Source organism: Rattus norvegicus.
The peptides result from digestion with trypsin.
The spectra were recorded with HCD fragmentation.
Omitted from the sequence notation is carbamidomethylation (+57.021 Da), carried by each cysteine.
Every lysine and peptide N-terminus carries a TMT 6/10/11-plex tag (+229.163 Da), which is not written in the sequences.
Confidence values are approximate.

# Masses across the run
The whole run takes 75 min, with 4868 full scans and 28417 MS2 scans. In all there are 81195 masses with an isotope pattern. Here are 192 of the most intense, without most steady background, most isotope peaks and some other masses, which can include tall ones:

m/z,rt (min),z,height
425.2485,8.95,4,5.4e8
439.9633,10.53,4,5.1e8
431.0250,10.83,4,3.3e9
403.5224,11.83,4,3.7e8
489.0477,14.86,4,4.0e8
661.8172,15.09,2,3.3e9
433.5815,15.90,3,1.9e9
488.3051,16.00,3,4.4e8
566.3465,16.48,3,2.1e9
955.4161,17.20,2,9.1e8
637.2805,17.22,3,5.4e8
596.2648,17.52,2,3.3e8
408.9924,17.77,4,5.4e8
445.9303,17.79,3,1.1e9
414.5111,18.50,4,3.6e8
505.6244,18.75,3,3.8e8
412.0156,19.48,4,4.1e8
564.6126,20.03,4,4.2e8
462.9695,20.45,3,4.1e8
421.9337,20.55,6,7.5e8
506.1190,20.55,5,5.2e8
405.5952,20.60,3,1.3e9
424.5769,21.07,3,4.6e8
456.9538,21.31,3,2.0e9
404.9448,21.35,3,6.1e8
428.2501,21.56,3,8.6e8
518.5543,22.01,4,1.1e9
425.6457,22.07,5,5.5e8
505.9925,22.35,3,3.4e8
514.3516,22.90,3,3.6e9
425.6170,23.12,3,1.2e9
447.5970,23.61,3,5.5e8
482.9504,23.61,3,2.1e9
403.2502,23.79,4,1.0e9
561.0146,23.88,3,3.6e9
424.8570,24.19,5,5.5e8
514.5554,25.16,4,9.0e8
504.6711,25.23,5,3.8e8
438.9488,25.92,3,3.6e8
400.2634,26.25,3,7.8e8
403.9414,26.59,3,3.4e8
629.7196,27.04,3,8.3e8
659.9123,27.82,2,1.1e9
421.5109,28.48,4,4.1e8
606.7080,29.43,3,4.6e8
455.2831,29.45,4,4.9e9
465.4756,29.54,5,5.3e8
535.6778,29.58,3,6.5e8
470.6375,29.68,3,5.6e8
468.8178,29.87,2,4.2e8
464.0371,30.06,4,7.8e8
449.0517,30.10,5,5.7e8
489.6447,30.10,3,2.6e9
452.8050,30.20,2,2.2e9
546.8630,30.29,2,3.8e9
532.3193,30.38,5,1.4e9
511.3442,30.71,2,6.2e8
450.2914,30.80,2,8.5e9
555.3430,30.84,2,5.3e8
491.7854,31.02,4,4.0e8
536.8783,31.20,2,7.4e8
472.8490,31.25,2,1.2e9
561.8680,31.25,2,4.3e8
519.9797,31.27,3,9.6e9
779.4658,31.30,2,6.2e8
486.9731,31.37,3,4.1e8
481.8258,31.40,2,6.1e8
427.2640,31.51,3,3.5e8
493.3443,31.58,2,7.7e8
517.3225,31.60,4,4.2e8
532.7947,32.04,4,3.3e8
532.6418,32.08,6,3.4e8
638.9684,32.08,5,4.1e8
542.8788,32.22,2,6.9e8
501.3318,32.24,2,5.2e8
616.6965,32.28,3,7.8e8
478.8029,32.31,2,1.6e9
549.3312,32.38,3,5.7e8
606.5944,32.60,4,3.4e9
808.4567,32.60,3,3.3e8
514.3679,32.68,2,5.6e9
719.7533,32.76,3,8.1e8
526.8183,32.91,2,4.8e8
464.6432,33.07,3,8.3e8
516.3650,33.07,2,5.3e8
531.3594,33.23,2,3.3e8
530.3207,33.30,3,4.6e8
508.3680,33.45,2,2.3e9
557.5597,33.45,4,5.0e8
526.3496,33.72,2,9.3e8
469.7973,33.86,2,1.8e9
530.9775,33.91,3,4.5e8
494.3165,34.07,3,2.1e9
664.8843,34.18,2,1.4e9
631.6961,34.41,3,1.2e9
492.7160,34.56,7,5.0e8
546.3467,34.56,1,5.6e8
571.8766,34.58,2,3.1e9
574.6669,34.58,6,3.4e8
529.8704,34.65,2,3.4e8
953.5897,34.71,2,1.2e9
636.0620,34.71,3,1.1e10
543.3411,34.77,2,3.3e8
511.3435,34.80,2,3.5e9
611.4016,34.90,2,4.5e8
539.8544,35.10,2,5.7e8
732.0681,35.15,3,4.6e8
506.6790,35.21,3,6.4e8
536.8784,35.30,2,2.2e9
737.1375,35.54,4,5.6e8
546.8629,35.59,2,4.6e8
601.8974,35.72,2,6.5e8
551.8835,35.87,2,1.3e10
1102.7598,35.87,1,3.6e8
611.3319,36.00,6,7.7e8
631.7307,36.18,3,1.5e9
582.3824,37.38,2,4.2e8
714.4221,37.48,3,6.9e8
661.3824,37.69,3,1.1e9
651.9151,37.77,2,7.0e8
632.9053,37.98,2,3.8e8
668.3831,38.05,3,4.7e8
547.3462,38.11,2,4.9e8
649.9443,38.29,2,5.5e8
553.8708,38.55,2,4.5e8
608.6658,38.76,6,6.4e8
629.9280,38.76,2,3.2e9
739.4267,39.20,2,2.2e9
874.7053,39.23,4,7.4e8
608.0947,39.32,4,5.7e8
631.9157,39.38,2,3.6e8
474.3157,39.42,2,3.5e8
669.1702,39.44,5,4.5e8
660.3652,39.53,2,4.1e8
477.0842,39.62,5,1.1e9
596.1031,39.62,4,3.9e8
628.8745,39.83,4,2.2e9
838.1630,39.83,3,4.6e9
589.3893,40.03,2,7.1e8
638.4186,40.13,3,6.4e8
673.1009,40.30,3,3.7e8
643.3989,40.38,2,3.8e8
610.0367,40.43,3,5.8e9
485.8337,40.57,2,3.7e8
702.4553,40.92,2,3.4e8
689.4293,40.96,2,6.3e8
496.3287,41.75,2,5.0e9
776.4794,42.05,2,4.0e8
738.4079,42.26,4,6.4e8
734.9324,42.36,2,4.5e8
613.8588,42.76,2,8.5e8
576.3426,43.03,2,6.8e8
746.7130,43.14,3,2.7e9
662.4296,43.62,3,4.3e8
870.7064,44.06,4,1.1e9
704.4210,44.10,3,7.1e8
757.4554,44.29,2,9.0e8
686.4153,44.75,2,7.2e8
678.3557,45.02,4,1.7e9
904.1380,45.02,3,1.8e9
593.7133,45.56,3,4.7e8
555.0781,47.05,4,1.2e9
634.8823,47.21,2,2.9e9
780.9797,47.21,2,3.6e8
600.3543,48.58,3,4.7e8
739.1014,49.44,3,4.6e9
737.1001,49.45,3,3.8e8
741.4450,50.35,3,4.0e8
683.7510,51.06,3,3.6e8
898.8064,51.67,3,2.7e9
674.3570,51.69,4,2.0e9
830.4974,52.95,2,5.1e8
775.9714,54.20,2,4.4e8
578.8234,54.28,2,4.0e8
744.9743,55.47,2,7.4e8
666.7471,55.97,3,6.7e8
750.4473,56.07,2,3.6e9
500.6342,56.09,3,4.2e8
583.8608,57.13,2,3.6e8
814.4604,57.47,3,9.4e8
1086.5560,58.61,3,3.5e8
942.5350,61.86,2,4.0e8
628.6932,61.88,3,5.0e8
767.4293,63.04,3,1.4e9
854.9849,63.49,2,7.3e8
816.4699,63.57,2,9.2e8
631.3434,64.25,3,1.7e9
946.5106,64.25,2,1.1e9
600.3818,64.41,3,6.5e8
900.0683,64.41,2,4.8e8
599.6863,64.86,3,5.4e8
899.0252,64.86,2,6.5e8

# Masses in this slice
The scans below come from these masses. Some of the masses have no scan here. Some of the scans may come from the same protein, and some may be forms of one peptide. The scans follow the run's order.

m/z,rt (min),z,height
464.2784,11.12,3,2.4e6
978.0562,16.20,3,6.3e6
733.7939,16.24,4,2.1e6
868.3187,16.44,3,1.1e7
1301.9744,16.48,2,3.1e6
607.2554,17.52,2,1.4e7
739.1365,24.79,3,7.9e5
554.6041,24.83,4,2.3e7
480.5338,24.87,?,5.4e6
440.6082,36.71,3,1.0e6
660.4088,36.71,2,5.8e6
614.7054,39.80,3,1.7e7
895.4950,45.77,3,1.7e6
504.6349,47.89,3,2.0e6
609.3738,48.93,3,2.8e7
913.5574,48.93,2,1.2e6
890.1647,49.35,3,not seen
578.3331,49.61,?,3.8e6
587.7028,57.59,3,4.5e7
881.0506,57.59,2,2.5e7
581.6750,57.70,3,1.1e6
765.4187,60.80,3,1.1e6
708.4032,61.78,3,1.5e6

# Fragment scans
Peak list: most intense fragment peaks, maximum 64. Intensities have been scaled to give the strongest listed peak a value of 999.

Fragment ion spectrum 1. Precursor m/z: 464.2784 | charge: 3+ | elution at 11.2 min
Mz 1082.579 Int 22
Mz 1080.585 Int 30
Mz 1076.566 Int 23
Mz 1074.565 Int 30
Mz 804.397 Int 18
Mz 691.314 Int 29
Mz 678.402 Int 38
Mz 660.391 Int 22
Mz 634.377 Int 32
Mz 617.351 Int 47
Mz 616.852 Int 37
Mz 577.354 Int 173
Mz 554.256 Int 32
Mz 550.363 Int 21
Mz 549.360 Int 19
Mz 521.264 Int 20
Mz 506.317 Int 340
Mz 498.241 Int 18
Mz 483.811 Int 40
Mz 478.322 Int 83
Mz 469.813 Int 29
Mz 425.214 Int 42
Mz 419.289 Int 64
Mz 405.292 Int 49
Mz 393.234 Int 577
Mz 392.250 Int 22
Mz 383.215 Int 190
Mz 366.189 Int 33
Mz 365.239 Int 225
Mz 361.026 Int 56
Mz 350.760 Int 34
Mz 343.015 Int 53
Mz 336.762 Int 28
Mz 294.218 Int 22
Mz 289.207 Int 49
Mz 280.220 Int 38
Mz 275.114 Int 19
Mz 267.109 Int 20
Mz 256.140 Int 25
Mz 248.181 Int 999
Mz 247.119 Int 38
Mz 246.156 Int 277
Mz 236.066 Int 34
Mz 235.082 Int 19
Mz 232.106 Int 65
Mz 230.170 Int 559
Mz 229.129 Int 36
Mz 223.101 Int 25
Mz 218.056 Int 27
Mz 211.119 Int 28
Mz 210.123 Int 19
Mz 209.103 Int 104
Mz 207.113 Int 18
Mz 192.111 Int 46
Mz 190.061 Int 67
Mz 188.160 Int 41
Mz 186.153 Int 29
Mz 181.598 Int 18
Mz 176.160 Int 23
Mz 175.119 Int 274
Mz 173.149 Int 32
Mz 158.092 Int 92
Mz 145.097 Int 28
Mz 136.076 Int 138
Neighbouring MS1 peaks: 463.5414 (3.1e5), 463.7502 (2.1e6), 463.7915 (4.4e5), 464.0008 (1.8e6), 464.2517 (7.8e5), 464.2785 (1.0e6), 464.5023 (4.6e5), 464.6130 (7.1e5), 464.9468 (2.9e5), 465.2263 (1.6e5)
Ions assigned: 175.119 is y(1); 425.214 is y(3); 554.256 is y(4); 691.314 is y(5); 804.397 is y(6); 294.218 is b(1)^2; 350.760 is b(2)^2; 419.289 is b(3)^2; 483.811 is b(4)^2; 158.092 is y(1)-NH3; 136.076 is immonium Y; 230.170 is cleaved tag
Rank 1: KLHEYSR - high

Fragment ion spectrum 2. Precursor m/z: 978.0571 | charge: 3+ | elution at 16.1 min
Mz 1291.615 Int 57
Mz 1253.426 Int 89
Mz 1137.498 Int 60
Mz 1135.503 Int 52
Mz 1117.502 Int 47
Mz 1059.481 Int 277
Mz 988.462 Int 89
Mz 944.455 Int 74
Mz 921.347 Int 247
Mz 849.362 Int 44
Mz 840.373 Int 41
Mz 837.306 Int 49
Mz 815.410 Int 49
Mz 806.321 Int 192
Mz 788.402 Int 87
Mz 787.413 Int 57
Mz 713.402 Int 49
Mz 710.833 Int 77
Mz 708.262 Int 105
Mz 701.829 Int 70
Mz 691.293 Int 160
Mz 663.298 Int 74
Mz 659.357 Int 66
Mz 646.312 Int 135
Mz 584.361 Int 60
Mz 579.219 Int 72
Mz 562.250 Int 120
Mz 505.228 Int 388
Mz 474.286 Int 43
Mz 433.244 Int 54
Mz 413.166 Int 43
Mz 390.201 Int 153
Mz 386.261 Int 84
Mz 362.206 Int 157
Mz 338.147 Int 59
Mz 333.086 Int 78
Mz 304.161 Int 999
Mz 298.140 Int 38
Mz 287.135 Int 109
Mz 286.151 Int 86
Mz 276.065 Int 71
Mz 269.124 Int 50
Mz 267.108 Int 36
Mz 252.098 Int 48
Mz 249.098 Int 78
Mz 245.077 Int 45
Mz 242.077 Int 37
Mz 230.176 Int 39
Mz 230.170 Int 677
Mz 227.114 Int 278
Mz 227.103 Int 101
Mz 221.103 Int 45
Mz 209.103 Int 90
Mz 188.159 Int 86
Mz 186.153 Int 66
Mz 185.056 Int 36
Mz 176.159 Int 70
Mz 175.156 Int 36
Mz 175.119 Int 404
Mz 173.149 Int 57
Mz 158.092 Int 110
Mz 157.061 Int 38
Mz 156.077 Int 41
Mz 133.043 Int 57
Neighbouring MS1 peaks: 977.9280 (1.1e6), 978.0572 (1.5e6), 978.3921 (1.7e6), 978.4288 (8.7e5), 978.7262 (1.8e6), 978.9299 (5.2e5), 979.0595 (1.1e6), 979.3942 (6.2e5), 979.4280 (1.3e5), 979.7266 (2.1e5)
Ions assigned: 175.119 is y(1); 304.161 is y(2); 579.219 is y(4); 708.262 is y(5); 837.306 is y(6); 1291.615 is y(8); 646.312 is y(8)^2; 710.833 is y(9)^2; 840.373 is y(12)^2; 390.201 is b(1); 505.228 is b(2); 562.250 is b(3); 691.293 is b(4); 806.321 is b(5); 921.347 is b(6); 1253.426 is b(9); 158.092 is y(1)-NH3; 286.151 is y(2)-H2O; 287.135 is y(2)-NH3; 701.829 is y(9)-H2O^2; 362.206 is a(1); 663.298 is a(4); 227.103 is int. EP; 245.077 is int. ED; 276.065 is int. DC; 333.086 is int. DCG; 584.361 is int. EPK; 713.402 is int. EPKE; 988.462 is int. PKEECD; 133.043 is immonium C(cam); 230.170 is cleaved tag
Rank 1: CDGEDDCGDGSDEPKEECDER - very high

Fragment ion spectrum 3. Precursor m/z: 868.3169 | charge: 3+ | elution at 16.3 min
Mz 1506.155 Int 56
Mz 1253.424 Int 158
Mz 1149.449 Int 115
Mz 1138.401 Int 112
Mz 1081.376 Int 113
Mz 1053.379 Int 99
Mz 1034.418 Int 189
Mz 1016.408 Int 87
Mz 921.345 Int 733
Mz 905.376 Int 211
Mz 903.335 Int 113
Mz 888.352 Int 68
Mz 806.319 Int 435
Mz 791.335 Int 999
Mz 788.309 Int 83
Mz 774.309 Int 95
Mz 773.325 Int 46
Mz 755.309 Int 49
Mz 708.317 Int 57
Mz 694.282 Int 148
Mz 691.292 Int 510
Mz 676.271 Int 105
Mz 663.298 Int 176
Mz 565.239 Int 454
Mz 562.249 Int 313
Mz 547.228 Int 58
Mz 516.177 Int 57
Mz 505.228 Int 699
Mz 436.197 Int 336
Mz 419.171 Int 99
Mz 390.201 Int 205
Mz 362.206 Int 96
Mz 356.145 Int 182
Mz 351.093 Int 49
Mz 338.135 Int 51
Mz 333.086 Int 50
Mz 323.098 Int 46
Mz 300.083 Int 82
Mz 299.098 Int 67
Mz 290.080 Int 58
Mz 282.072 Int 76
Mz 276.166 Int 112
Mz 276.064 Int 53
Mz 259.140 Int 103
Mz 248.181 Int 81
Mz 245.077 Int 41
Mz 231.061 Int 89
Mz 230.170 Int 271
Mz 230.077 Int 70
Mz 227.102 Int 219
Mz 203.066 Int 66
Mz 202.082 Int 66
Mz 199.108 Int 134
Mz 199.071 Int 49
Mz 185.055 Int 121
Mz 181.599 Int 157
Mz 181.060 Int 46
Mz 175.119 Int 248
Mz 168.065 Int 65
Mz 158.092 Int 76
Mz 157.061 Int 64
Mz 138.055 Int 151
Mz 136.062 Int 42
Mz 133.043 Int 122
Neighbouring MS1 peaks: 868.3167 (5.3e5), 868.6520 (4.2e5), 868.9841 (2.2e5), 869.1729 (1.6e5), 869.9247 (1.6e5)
Ions assigned: 175.119 is y(1); 276.166 is y(2); 436.197 is y(3); 565.239 is y(4); 694.282 is y(5); 791.335 is y(6); 905.376 is y(7); 1034.418 is y(8); 1149.449 is y(9); 390.201 is b(1); 505.228 is b(2); 562.249 is b(3); 691.292 is b(4); 806.319 is b(5); 921.345 is b(6); 1081.376 is b(7); 1138.401 is b(8); 1253.424 is b(9); 158.092 is y(1)-NH3; 259.140 is y(2)-NH3; 419.171 is y(3)-NH3; 547.228 is y(4)-H2O; 676.271 is y(5)-H2O; 773.325 is y(6)-H2O; 774.309 is y(6)-NH3; 888.352 is y(7)-NH3; 1016.408 is y(8)-H2O; 788.309 is b(5)-H2O; 903.335 is b(6)-H2O; 362.206 is a(1); 663.298 is a(4); 1053.379 is a(7); 185.055 is int. SD-H2O; 199.108 is int. PE-CO; 202.082 is int. NS; 203.066 is int. SD; 227.102 is int. PE; 230.077 is int. DN; 231.061 is int. DD; 245.077 is int. ED; 276.064 is int. DC; 290.080 is int. EC; 333.086 is int. DCG; 338.135 is int. PEE-H2O; 356.145 is int. PEE; 516.177 is int. PEEC; 133.043 is immonium C(cam); 230.170 is cleaved tag
Rank 1: CDGEDDCGDNSDENPEECTR - very high

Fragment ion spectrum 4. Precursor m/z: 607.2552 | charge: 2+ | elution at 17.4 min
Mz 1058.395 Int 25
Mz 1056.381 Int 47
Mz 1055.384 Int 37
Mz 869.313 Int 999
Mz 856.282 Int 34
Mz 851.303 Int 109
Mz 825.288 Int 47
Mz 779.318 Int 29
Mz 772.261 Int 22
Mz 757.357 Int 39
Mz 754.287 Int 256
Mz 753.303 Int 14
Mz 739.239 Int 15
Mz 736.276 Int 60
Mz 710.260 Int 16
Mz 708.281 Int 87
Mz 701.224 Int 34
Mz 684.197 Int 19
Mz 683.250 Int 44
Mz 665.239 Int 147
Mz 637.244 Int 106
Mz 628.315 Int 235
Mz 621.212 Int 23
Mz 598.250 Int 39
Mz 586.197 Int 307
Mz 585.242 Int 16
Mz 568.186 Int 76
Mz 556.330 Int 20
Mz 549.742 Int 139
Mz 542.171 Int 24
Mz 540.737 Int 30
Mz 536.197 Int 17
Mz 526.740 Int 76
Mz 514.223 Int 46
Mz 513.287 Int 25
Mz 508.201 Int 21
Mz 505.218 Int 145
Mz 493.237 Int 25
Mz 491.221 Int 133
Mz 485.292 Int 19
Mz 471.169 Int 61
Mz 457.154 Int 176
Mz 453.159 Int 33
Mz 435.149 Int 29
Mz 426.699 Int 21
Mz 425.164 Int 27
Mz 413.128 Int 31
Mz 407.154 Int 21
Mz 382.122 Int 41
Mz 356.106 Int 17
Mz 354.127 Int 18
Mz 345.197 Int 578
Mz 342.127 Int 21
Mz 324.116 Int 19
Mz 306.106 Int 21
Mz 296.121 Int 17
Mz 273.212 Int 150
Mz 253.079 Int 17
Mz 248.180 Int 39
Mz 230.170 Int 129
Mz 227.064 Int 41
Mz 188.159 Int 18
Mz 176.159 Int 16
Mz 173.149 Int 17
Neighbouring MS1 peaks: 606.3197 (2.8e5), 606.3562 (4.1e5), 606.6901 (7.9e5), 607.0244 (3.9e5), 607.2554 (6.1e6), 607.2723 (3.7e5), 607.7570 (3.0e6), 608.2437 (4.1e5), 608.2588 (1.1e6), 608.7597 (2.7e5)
Ions assigned: 869.313 is y(6); 345.197 is b(1); 505.218 is b(2); 851.303 is y(6)-H2O; 598.250 is prec-H2O^2; 230.170 is cleaved tag
Rank 1: DCM[Oxidation]EEER - low; CDM[Oxidation]EEER - very low

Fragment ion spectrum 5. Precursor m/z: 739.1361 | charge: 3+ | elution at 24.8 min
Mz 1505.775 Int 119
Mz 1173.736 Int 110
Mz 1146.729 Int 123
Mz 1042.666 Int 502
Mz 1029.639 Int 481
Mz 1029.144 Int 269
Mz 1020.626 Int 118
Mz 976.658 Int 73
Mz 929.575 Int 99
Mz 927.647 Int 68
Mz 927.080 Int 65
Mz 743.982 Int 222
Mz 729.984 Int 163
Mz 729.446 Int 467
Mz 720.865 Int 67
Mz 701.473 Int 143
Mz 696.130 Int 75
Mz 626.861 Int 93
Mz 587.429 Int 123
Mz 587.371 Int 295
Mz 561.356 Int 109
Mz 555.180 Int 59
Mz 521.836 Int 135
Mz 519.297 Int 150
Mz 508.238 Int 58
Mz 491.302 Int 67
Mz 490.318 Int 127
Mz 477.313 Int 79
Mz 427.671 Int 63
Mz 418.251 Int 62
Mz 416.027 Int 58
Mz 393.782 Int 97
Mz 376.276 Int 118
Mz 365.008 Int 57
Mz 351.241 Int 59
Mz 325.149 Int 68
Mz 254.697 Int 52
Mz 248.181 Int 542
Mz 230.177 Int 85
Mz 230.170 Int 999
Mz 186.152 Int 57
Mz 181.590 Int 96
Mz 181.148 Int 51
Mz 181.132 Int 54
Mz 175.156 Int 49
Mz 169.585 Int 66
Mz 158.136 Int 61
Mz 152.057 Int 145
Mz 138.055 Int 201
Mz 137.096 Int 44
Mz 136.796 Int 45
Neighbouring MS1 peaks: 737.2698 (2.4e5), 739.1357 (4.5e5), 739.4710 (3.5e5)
Ions assigned: 376.276 is y(1); 490.318 is y(2); 561.356 is y(3); 729.446 is y(5); 1173.736 is y(7); 587.371 is y(7)^2; 587.429 is b(1); 701.473 is b(2); 351.241 is b(2)^2; 927.647 is b(4); 1042.666 is b(5); 521.836 is b(5)^2; 743.982 is b(7)^2; 230.170 is cleaved tag
Rank 1: KNILDSKPAANK - very high

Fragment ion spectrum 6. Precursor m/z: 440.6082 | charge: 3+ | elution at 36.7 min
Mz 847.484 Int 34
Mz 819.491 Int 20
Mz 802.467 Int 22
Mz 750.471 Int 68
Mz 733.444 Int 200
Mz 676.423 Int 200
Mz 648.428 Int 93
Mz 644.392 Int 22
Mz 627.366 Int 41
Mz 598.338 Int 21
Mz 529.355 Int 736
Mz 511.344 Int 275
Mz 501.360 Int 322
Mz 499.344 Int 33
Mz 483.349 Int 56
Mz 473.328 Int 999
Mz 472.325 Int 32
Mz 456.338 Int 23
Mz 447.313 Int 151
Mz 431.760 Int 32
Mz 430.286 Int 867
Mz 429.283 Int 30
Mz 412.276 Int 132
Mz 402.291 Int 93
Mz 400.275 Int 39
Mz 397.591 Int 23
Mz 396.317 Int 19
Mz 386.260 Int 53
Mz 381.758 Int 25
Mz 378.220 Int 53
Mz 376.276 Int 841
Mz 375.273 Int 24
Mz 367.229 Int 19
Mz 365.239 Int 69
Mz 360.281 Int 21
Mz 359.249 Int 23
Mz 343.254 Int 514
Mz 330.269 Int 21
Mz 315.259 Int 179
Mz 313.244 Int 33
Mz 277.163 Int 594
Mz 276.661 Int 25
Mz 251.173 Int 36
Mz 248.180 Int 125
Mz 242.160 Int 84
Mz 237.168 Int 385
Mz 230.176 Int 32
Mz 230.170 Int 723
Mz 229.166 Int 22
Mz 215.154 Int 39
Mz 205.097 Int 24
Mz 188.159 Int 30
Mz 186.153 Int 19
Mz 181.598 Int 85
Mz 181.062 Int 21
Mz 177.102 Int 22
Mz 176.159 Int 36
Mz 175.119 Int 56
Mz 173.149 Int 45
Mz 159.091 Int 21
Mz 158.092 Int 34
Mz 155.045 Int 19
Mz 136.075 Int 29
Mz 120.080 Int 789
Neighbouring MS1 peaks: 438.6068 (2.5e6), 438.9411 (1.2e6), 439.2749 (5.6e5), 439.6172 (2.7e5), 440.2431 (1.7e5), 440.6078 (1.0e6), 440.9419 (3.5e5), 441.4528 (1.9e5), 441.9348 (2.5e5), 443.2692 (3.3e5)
Ions assigned: 376.276 is y(1); 473.328 is y(2); 237.168 is y(2)^2; 644.392 is y(4); 343.254 is b(1); 430.286 is b(2); 529.355 is b(3); 676.423 is b(4); 733.444 is b(5); 847.484 is b(6); 359.249 is y(1)-NH3; 627.366 is y(4)-NH3; 412.276 is b(2)-H2O; 511.344 is b(3)-H2O; 315.259 is a(1); 402.291 is a(2); 501.360 is a(3); 648.428 is a(4); 819.491 is a(6); 177.102 is int. FG-CO; 205.097 is int. FG; 120.080 is immonium F; 230.170 is cleaved tag
Rank 1: LSVFGNPK - very high

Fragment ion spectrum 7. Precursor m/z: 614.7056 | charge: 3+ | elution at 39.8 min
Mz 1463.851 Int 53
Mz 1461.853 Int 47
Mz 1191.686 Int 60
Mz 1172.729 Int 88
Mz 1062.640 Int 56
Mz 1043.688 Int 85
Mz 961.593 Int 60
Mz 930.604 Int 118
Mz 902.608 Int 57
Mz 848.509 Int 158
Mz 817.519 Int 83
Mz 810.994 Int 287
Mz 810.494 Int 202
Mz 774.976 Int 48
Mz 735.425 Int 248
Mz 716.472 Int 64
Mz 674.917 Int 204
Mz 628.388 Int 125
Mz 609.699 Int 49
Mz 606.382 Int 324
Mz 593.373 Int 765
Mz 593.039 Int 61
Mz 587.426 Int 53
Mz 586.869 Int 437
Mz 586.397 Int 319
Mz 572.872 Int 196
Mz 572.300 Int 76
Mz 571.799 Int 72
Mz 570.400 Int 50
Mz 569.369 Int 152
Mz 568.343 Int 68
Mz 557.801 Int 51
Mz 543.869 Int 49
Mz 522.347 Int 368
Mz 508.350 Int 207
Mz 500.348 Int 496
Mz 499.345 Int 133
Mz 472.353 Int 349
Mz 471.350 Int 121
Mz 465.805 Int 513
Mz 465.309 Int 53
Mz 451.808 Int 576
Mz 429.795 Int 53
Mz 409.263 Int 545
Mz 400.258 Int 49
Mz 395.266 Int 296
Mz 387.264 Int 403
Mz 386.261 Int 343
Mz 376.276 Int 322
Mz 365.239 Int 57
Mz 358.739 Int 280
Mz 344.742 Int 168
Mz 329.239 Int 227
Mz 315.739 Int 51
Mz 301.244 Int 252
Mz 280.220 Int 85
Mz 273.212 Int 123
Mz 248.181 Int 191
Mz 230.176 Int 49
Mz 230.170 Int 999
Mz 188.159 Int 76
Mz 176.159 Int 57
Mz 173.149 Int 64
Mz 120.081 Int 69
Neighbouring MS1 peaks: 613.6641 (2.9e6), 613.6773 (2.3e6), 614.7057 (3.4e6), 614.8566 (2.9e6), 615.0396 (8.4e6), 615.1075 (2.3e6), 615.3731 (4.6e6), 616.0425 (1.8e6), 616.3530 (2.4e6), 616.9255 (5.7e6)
Ions assigned: 376.276 is y(1); 587.426 is b(1); 716.472 is b(2); 358.739 is b(2)^2; 817.519 is b(3); 409.263 is b(3)^2; 930.604 is b(4); 465.805 is b(4)^2; 1043.688 is b(5); 522.347 is b(5)^2; 1172.729 is b(6); 586.869 is b(6)^2; 606.382 is y(3)-CH4SO; 735.425 is y(4)-CH4SO; 848.509 is y(5)-CH4SO; 961.593 is y(6)-CH4SO; 1062.640 is y(7)-CH4SO; 1191.686 is y(8)-CH4SO; 400.258 is b(3)-H2O^2; 902.608 is a(4); 593.373 is prec-CH4SO^3; 120.081 is immonium F; 230.170 is cleaved tag
Rank 1: KETLLEM[Oxidation]FK - very high

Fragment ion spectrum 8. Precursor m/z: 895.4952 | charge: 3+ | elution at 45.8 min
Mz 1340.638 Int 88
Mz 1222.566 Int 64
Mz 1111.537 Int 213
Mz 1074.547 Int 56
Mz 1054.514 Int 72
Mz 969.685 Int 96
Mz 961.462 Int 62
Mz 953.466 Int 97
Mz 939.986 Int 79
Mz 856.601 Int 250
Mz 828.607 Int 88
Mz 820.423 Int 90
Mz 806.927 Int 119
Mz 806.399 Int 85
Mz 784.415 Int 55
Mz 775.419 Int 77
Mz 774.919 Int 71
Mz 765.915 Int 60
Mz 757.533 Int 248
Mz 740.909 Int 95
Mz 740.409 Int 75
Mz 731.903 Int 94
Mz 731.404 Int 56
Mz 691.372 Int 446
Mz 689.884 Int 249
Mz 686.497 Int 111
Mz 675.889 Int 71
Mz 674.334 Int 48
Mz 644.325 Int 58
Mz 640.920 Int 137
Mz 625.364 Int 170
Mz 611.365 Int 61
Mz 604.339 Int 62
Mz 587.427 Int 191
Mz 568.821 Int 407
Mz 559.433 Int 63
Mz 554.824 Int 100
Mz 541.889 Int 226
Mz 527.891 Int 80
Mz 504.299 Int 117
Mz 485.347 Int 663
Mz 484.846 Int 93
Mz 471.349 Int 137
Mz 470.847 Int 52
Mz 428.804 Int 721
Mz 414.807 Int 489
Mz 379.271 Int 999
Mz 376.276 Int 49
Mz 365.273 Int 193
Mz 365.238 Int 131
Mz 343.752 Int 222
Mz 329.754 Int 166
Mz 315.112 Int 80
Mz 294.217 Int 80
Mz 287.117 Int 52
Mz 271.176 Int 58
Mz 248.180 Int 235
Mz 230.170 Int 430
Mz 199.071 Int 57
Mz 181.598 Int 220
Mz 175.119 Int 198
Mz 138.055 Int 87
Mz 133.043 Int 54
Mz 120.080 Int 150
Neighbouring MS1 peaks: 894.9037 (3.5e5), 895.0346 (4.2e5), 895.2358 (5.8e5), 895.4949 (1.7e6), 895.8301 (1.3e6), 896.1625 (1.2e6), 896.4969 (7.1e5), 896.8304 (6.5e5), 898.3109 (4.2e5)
Ions assigned: 175.119 is y(1); 604.339 is y(5); 691.372 is y(6); 806.399 is y(7); 953.466 is y(8); 1054.514 is y(9); 1111.537 is y(10); 1340.638 is y(12); 587.427 is b(1); 294.217 is b(1)^2; 686.497 is b(2); 343.752 is b(2)^2; 757.533 is b(3); 379.271 is b(3)^2; 856.601 is b(4); 428.804 is b(4)^2; 969.685 is b(5); 485.347 is b(5)^2; 541.889 is b(6)^2; 271.176 is y(2)-NH3; 1222.566 is y(11)-NH3; 559.433 is a(1); 828.607 is a(4); 120.080 is immonium F; 230.170 is cleaved tag
Rank 1: KVAVLLM[Oxidation]DTQGTFDSQSTLR - very high

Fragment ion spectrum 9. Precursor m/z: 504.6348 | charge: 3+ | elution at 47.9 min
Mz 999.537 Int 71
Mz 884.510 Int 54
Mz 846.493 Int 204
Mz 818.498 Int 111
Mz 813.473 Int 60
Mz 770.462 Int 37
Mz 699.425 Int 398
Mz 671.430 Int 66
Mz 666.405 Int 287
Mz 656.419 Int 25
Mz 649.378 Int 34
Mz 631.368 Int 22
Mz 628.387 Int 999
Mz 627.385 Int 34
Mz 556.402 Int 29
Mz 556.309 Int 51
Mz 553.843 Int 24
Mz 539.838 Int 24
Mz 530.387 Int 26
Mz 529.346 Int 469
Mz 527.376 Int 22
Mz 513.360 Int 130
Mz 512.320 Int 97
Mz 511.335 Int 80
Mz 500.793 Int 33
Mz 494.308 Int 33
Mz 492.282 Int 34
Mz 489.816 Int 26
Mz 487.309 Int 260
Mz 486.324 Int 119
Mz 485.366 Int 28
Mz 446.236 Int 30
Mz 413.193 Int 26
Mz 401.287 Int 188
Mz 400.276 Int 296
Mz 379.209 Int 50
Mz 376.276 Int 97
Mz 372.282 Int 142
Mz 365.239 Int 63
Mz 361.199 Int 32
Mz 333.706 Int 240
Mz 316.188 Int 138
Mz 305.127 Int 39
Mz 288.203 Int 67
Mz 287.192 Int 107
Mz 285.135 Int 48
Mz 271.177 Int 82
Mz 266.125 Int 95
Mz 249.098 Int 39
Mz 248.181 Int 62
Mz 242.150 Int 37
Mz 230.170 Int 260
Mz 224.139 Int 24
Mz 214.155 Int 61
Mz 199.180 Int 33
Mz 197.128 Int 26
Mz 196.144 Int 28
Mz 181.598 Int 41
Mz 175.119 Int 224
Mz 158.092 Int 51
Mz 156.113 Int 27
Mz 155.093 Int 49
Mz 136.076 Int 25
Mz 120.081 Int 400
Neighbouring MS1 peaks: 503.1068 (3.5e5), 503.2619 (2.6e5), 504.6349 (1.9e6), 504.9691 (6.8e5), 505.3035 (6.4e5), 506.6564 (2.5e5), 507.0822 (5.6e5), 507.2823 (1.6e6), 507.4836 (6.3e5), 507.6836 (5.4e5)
Ions assigned: 175.119 is y(1); 288.203 is y(2); 401.287 is y(3); 529.346 is y(4); 666.405 is y(5); 333.706 is y(5)^2; 813.473 is y(6); 884.510 is y(7); 999.537 is y(8); 287.192 is b(1); 400.276 is b(2); 513.360 is b(3); 628.387 is b(4); 699.425 is b(5); 846.493 is b(6); 492.282 is b(7)^2; 556.309 is b(8)^2; 158.092 is y(1)-NH3; 271.177 is y(2)-NH3; 511.335 is y(4)-H2O; 512.320 is y(4)-NH3; 649.378 is y(5)-NH3; 372.282 is a(2); 485.366 is a(3); 671.430 is a(5); 818.498 is a(6); 214.155 is int. QI-CO; 242.150 is int. QI; 266.125 is int. HQ; 285.135 is int. FH; 379.209 is int. HQI; 413.193 is int. FHQ; 120.081 is immonium F; 230.170 is cleaved tag
Rank 1: GIIDAFHQIIR - very high

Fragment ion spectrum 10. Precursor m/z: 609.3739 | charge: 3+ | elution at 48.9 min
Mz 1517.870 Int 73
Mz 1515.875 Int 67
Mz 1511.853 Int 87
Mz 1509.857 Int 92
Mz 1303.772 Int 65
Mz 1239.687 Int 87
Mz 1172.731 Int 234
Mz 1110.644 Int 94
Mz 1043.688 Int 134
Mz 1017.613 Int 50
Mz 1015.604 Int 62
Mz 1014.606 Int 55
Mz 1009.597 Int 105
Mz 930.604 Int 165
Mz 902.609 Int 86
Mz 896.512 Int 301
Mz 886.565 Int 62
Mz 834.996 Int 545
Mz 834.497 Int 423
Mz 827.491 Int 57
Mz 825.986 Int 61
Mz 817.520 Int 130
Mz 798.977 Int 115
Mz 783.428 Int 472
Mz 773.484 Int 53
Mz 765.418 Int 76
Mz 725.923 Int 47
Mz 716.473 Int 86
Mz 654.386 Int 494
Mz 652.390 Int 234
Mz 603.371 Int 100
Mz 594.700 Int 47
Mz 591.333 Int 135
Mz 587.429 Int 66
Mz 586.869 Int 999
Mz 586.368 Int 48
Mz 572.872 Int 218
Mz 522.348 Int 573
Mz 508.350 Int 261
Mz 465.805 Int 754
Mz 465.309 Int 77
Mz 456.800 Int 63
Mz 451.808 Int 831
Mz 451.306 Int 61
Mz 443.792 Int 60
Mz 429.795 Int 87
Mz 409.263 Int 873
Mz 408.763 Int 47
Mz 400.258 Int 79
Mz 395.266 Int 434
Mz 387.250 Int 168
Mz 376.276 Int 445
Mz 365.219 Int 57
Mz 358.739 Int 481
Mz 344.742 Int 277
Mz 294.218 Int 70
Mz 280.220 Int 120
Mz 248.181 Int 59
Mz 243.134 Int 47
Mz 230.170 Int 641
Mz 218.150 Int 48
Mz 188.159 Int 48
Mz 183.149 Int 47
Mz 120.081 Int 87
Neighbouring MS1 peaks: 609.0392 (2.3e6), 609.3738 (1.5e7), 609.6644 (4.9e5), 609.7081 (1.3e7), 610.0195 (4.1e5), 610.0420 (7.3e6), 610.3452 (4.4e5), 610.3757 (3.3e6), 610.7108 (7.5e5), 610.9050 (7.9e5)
Against scan 7, this peptide measures about 16.00 Da lighter. Recurring here: that scan's b(3)^2, b(4), b(4)^2, b(5), b(5)^2, b(6), b(6)^2 and y(1).
Ions assigned: 376.276 is y(1); 654.386 is y(3); 783.428 is y(4); 896.512 is y(5); 1009.597 is y(6); 1110.644 is y(7); 1239.687 is y(8); 587.429 is b(1); 294.218 is b(1)^2; 716.473 is b(2); 358.739 is b(2)^2; 817.520 is b(3); 409.263 is b(3)^2; 930.604 is b(4); 465.805 is b(4)^2; 1043.688 is b(5); 522.348 is b(5)^2; 1172.731 is b(6); 586.869 is b(6)^2; 1303.772 is b(7); 652.390 is b(7)^2; 725.923 is b(8)^2; 765.418 is y(4)-H2O; 400.258 is b(3)-H2O^2; 456.800 is b(4)-H2O^2; 902.609 is a(4); 603.371 is prec-H2O^3; 243.134 is int. LE; 120.081 is immonium F; 230.170 is cleaved tag
Rank 1: KETLLEMFK - very high

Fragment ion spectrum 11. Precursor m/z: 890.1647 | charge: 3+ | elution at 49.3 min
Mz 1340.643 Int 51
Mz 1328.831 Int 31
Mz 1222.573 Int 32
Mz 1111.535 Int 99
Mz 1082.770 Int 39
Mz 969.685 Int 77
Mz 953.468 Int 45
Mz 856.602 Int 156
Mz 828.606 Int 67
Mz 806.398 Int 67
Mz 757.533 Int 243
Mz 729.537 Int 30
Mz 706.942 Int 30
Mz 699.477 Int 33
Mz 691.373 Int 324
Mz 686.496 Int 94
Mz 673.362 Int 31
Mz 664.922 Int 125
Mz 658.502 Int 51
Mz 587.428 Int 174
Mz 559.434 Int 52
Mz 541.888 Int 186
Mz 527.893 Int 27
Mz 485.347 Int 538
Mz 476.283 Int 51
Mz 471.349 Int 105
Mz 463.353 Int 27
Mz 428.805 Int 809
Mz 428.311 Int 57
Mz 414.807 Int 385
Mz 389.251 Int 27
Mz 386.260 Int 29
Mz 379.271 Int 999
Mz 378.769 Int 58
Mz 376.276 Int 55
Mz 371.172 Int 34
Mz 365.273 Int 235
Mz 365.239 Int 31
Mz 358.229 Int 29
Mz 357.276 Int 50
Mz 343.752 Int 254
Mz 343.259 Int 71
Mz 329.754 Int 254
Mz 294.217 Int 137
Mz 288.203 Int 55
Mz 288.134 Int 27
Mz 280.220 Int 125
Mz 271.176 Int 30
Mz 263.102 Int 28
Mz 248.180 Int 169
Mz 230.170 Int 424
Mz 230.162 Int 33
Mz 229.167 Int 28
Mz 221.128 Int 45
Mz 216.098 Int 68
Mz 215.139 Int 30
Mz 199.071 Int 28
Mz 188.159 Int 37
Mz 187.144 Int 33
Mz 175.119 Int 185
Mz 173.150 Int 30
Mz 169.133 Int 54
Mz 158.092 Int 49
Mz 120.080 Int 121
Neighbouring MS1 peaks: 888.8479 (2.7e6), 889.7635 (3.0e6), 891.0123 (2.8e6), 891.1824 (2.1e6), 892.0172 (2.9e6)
Relative to scan 8, this peptide measures about 15.99 Da lighter. Shared peaks include that scan's b(5)^2, b(6)^2, y(1), y(6), y(7), y(8), y(10) and y(12).
Ions assigned: 175.119 is y(1); 288.203 is y(2); 389.251 is y(3); 476.283 is y(4); 691.373 is y(6); 806.398 is y(7); 953.468 is y(8); 1111.535 is y(10); 1340.643 is y(12); 587.428 is b(1); 294.217 is b(1)^2; 686.496 is b(2); 343.752 is b(2)^2; 757.533 is b(3); 379.271 is b(3)^2; 856.602 is b(4); 428.805 is b(4)^2; 969.685 is b(5); 485.347 is b(5)^2; 1082.770 is b(6); 541.888 is b(6)^2; 1328.831 is b(8); 664.922 is b(8)^2; 158.092 is y(1)-NH3; 271.176 is y(2)-NH3; 673.362 is y(6)-H2O; 1222.573 is y(11)-NH3; 559.434 is a(1); 658.502 is a(2); 729.537 is a(3); 828.606 is a(4); 187.144 is int. TL-CO; 215.139 is int. TL; 216.098 is int. SQ; 263.102 is int. FD; 120.080 is immonium F; 230.170 is cleaved tag
Rank 1: KVAVLLMDTQGTFDSQSTLR - very high

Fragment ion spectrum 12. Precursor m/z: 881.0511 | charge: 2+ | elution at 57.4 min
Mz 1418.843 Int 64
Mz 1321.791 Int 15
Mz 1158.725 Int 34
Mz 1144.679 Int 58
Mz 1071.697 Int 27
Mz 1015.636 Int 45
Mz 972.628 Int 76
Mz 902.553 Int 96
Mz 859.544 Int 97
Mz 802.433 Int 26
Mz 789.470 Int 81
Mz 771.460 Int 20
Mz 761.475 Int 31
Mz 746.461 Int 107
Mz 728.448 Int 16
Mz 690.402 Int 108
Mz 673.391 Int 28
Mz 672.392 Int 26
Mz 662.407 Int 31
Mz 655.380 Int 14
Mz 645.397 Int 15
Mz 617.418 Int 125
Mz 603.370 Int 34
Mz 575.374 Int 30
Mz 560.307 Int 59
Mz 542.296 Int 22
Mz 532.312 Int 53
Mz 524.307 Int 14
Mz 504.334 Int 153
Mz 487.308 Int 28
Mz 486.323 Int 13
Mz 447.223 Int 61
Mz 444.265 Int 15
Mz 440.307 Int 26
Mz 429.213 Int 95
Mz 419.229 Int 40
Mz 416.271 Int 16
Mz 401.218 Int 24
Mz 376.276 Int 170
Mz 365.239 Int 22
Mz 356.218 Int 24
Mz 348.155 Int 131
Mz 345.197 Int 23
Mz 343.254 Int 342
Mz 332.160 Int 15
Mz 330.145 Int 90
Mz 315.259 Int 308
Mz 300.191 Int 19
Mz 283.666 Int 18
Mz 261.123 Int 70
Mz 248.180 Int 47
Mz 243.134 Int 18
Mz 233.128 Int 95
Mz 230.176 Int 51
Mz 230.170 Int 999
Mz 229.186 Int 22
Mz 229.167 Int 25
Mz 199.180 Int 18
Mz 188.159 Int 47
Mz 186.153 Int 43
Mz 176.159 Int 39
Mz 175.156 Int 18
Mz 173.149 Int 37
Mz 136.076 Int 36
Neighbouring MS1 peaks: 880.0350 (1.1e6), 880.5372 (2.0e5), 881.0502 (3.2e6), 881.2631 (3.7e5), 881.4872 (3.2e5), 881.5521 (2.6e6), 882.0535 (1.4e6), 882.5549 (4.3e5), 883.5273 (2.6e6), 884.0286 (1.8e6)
Ions assigned: 376.276 is y(1); 504.334 is y(2); 617.418 is y(3); 746.461 is y(4); 859.544 is y(5); 972.628 is y(6); 1071.697 is y(7); 1158.725 is y(8); 1321.791 is y(9); 1418.843 is y(10); 343.254 is b(1); 440.307 is b(2); 603.370 is b(3); 690.402 is b(4); 789.470 is b(5); 902.553 is b(6); 1015.636 is b(7); 1144.679 is b(8); 486.323 is y(2)-H2O; 487.308 is y(2)-NH3; 728.448 is y(4)-H2O; 672.392 is b(4)-H2O; 771.460 is b(5)-H2O; 315.259 is a(1); 575.374 is a(3); 662.407 is a(4); 761.475 is a(5); 233.128 is int. PY-CO; 243.134 is int. LE; 261.123 is int. PY; 300.191 is int. SVL; 330.145 is int. PYS-H2O; 348.155 is int. PYS; 356.218 is int. LLE; 447.223 is int. PYSV; 560.307 is int. PYSVL; 673.391 is int. PYSVLL; 136.076 is immonium Y; 230.170 is cleaved tag
Rank 1: LPYSVLLEIQK - very high

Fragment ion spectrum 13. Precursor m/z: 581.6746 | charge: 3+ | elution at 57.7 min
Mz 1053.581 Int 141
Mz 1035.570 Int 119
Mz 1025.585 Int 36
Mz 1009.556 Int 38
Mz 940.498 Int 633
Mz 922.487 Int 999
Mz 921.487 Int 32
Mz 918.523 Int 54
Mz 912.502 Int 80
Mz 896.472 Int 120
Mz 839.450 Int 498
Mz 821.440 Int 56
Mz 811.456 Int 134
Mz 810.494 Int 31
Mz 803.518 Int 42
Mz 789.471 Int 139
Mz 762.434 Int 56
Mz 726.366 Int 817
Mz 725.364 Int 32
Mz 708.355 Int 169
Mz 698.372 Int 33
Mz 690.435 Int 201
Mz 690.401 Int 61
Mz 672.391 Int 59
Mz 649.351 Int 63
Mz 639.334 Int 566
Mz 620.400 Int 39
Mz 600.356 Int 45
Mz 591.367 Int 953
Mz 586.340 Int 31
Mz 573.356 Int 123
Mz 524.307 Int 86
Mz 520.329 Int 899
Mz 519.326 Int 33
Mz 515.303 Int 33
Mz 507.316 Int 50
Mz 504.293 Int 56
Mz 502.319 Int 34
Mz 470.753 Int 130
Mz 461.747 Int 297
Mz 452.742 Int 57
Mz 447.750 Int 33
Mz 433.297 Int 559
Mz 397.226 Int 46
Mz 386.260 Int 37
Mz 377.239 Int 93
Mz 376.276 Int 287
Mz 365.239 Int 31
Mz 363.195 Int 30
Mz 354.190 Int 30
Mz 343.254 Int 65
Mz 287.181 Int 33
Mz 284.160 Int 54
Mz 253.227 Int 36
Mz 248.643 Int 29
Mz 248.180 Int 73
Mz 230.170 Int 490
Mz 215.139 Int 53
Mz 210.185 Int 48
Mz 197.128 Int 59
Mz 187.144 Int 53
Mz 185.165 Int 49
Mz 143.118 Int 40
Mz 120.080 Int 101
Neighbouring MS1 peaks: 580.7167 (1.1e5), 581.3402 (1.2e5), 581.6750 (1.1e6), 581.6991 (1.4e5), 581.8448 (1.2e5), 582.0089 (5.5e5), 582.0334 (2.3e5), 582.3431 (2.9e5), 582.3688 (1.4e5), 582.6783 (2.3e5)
Ions assigned: 376.276 is y(1); 433.297 is y(2); 520.329 is y(3); 591.367 is y(4); 690.435 is y(5); 803.518 is y(6); 377.239 is b(1); 524.307 is b(2); 639.334 is b(3); 726.366 is b(4); 839.450 is b(5); 940.498 is b(6); 1053.581 is b(7); 502.319 is y(3)-H2O; 573.356 is y(4)-H2O; 287.181 is y(4)-H2O^2; 708.355 is b(4)-H2O; 821.440 is b(5)-H2O; 922.487 is b(6)-H2O; 1035.570 is b(7)-H2O; 698.372 is a(4); 811.456 is a(5); 912.502 is a(6); 1025.585 is a(7); 187.144 is int. LT-CO; 197.128 is int. LT-H2O; 215.139 is int. LT; 120.080 is immonium F; 230.170 is cleaved tag
Rank 1: FFDSLTLVASGK - very high

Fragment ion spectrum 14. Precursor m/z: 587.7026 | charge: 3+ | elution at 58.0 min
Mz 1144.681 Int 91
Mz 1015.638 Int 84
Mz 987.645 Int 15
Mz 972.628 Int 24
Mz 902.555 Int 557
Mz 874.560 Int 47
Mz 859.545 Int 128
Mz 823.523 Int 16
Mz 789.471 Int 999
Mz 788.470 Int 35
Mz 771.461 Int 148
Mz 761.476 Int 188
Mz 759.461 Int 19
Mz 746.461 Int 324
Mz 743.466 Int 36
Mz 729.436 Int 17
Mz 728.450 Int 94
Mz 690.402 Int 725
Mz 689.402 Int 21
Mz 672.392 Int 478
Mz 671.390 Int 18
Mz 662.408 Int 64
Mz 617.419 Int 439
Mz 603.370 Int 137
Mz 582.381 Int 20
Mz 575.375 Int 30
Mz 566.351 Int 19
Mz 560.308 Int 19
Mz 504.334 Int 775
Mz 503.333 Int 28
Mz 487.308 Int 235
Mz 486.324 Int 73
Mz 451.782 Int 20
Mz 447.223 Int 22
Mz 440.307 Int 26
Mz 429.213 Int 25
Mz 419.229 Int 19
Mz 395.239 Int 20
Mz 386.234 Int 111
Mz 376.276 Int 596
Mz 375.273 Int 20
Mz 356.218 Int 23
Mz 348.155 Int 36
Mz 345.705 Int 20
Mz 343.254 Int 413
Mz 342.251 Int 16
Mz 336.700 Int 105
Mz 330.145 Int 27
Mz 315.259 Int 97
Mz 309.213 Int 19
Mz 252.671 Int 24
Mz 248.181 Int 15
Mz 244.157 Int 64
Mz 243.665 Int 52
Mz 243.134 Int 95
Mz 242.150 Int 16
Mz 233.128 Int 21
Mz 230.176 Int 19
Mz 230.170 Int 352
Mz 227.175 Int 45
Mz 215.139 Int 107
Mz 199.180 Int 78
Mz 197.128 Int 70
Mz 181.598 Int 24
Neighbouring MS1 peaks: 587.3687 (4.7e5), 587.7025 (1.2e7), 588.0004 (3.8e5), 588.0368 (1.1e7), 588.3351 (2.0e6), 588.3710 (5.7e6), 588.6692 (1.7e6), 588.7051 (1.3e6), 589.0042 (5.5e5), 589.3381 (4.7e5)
The same neutral mass as scan 12, in a different charge state. The peaks in common include that scan's b(7), b(8), y(1), y(2), y(3), y(4), y(5) and y(6).
Ions assigned: 376.276 is y(1); 504.334 is y(2); 252.671 is y(2)^2; 617.419 is y(3); 309.213 is y(3)^2; 746.461 is y(4); 859.545 is y(5); 972.628 is y(6); 343.254 is b(1); 440.307 is b(2); 603.370 is b(3); 690.402 is b(4); 789.471 is b(5); 902.555 is b(6); 1015.638 is b(7); 1144.681 is b(8); 486.324 is y(2)-H2O; 487.308 is y(2)-NH3; 244.157 is y(2)-NH3^2; 728.450 is y(4)-H2O; 729.436 is y(4)-NH3; 672.392 is b(4)-H2O; 771.461 is b(5)-H2O; 315.259 is a(1); 575.375 is a(3); 662.408 is a(4); 761.476 is a(5); 874.560 is a(6); 987.645 is a(7); 199.180 is int. LL-CO; 215.139 is int. LE-CO; 227.175 is int. LL; 242.150 is int. IQ; 243.134 is int. LE; 330.145 is int. PYS-H2O; 348.155 is int. PYS; 356.218 is int. LLE; 447.223 is int. PYSV; 560.308 is int. PYSVL; 230.170 is cleaved tag
Rank 1: LPYSVLLEIQK - very high

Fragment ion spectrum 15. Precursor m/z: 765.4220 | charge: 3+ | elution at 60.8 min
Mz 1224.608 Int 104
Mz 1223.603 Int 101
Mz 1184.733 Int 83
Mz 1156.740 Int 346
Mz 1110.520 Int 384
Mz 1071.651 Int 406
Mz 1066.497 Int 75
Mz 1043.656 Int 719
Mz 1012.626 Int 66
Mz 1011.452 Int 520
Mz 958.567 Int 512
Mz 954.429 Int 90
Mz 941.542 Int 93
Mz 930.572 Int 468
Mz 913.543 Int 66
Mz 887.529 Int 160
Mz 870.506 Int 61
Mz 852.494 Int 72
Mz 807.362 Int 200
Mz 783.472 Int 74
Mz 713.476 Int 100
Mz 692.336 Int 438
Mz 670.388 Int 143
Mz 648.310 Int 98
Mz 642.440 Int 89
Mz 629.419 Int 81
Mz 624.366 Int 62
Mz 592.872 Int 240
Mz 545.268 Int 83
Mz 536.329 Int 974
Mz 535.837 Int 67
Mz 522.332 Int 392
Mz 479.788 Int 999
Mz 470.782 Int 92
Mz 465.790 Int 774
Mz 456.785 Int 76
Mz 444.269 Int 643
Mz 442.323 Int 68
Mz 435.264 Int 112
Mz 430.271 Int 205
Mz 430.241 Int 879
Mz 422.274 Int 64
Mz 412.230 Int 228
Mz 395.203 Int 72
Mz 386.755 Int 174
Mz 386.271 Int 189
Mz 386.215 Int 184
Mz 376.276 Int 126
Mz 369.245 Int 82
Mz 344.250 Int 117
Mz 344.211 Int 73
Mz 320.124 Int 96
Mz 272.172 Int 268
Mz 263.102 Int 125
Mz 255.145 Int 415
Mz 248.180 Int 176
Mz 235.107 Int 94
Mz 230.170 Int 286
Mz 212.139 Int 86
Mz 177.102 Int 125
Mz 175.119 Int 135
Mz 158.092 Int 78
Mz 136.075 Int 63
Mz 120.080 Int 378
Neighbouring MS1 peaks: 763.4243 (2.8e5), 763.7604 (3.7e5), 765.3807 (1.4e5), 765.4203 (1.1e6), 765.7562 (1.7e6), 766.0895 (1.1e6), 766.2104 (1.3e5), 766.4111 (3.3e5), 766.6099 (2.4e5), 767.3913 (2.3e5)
Ions assigned: 175.119 is y(1); 272.172 is y(2); 430.241 is y(4); 545.268 is y(5); 692.336 is y(6); 807.362 is y(7); 954.429 is y(8); 1011.452 is y(9); 1110.520 is y(10); 1223.603 is y(11); 386.271 is b(1); 344.211 is b(4)^2; 887.529 is b(6); 444.269 is b(6)^2; 958.567 is b(7); 479.788 is b(7)^2; 1071.651 is b(8); 536.329 is b(8)^2; 1184.733 is b(9); 592.872 is b(9)^2; 158.092 is y(1)-NH3; 255.145 is y(2)-NH3; 412.230 is y(4)-H2O; 670.388 is b(4)-NH3; 783.472 is b(5)-NH3; 870.506 is b(6)-NH3; 435.264 is b(6)-H2O^2; 941.542 is b(7)-NH3; 470.782 is b(7)-H2O^2; 930.572 is a(7); 1043.656 is a(8); 1156.740 is a(9); 235.107 is int. FD-CO; 263.102 is int. FD; 320.124 is int. GFD; 120.080 is immonium F; 230.170 is cleaved tag; 1224.608 is y(11)+i
Rank 1: RPFGISALIVGFDFDGTPR - very high

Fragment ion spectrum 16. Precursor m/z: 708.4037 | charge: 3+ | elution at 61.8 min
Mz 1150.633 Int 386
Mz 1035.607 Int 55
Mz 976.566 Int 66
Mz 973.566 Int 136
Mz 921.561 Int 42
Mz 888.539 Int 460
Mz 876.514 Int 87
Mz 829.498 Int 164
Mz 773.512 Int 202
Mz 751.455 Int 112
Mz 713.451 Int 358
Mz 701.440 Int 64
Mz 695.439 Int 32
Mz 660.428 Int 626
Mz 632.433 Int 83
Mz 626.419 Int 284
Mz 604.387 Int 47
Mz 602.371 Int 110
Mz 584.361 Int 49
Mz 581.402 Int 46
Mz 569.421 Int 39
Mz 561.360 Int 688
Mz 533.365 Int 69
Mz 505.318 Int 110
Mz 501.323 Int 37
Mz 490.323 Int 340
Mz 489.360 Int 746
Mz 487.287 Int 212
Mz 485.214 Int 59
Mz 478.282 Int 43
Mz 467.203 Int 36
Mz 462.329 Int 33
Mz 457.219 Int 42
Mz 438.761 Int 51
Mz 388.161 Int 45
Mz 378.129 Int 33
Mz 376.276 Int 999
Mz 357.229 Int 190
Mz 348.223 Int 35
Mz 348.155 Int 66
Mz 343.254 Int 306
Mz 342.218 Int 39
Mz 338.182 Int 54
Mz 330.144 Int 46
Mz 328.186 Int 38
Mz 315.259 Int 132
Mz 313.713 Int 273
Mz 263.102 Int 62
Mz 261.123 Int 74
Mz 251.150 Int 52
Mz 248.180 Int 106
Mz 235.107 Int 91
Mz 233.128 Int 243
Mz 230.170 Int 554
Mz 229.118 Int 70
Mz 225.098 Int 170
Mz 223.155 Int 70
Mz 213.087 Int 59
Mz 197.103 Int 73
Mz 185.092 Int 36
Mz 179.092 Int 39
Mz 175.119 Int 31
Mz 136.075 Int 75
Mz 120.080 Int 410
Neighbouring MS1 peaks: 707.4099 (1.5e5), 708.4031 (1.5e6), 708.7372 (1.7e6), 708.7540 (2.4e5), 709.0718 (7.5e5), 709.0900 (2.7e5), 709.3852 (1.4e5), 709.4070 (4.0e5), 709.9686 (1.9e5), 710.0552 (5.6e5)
Ions assigned: 376.276 is y(1); 489.360 is y(2); 626.419 is y(3); 313.713 is y(3)^2; 713.451 is y(4); 357.229 is y(4)^2; 876.514 is y(5); 438.761 is y(5)^2; 973.566 is y(6); 487.287 is y(6)^2; 343.254 is b(1); 490.323 is b(2); 561.360 is b(3); 660.428 is b(4); 773.512 is b(5); 888.539 is b(6); 1035.607 is b(7); 1150.633 is b(8); 695.439 is y(4)-H2O; 348.223 is y(4)-H2O^2; 478.282 is y(6)-H2O^2; 315.259 is a(1); 462.329 is a(2); 533.365 is a(3); 632.433 is a(4); 185.092 is int. DP-CO; 197.103 is int. SH-CO; 213.087 is int. DP; 223.155 is int. HI-CO; 225.098 is int. SH; 229.118 is int. LD; 233.128 is int. PY-CO; 235.107 is int. DF-CO; 251.150 is int. HI; 261.123 is int. PY; 263.102 is int. DF; 328.186 is int. VLD; 330.144 is int. PYS-H2O; 338.182 is int. SHI; 348.155 is int. PYS; 378.129 is int. DFD; 388.161 is int. YSH; 485.214 is int. PYSH; 120.080 is immonium F; 136.075 is immonium Y; 230.170 is cleaved tag
Rank 1: LFAVLDFDPYSHIK - very high

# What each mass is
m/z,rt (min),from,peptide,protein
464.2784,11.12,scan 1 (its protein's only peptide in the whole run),KLHEYSR,Ndufa10 (rests on one peptide)
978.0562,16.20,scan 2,CDGEDDCGDGSDEPKEECDER,Lrp1
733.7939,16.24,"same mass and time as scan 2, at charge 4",CDGEDDCGDGSDEPKEECDER,Lrp1
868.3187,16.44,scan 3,CDGEDDCGDNSDENPEECTR,Lrp1
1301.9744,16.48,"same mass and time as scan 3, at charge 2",CDGEDDCGDNSDENPEECTR,Lrp1
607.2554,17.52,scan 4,DCM[Oxidation]EEER (uncertain),-
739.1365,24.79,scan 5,KNILDSKPAANK,Coro1c
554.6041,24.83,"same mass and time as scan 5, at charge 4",KNILDSKPAANK,Coro1c
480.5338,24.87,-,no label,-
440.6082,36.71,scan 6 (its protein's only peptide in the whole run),LSVFGNPK,Magee1 (rests on one peptide)
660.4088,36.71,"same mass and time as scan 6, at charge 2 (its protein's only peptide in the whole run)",LSVFGNPK,Magee1 (rests on one peptide)
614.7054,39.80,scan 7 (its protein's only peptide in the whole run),KETLLEM[Oxidation]FK,Tars1 (rests on one peptide)
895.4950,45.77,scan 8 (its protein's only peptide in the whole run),KVAVLLM[Oxidation]DTQGTFDSQSTLR,Atl1 (rests on one peptide)
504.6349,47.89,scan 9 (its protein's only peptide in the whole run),GIIDAFHQIIR,Slc25a17 (rests on one peptide)
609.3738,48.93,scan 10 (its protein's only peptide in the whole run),KETLLEMFK,Tars1 (rests on one peptide)
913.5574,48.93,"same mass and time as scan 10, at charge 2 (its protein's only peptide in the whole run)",KETLLEMFK,Tars1 (rests on one peptide)
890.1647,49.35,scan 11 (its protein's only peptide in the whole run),KVAVLLMDTQGTFDSQSTLR,Atl1 (rests on one peptide)
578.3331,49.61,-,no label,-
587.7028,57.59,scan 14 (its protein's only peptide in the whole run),LPYSVLLEIQK,Psat1 (rests on one peptide)
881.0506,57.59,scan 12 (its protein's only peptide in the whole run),LPYSVLLEIQK,Psat1 (rests on one peptide)
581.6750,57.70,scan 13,FFDSLTLVASGK,Gbp6
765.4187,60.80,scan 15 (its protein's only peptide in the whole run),RPFGISALIVGFDFDGTPR,Psma7 (rests on one peptide)
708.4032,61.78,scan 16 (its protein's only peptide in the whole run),LFAVLDFDPYSHIK,Samd9l (rests on one peptide)

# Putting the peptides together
- Scans 2 and 3: 2 peptides of Prolow-density lipoprotein receptor-related protein 1 (Lrp1, G3V928). These scans cover residues 3515-3535 and 3674-3693 of its 4545 residues.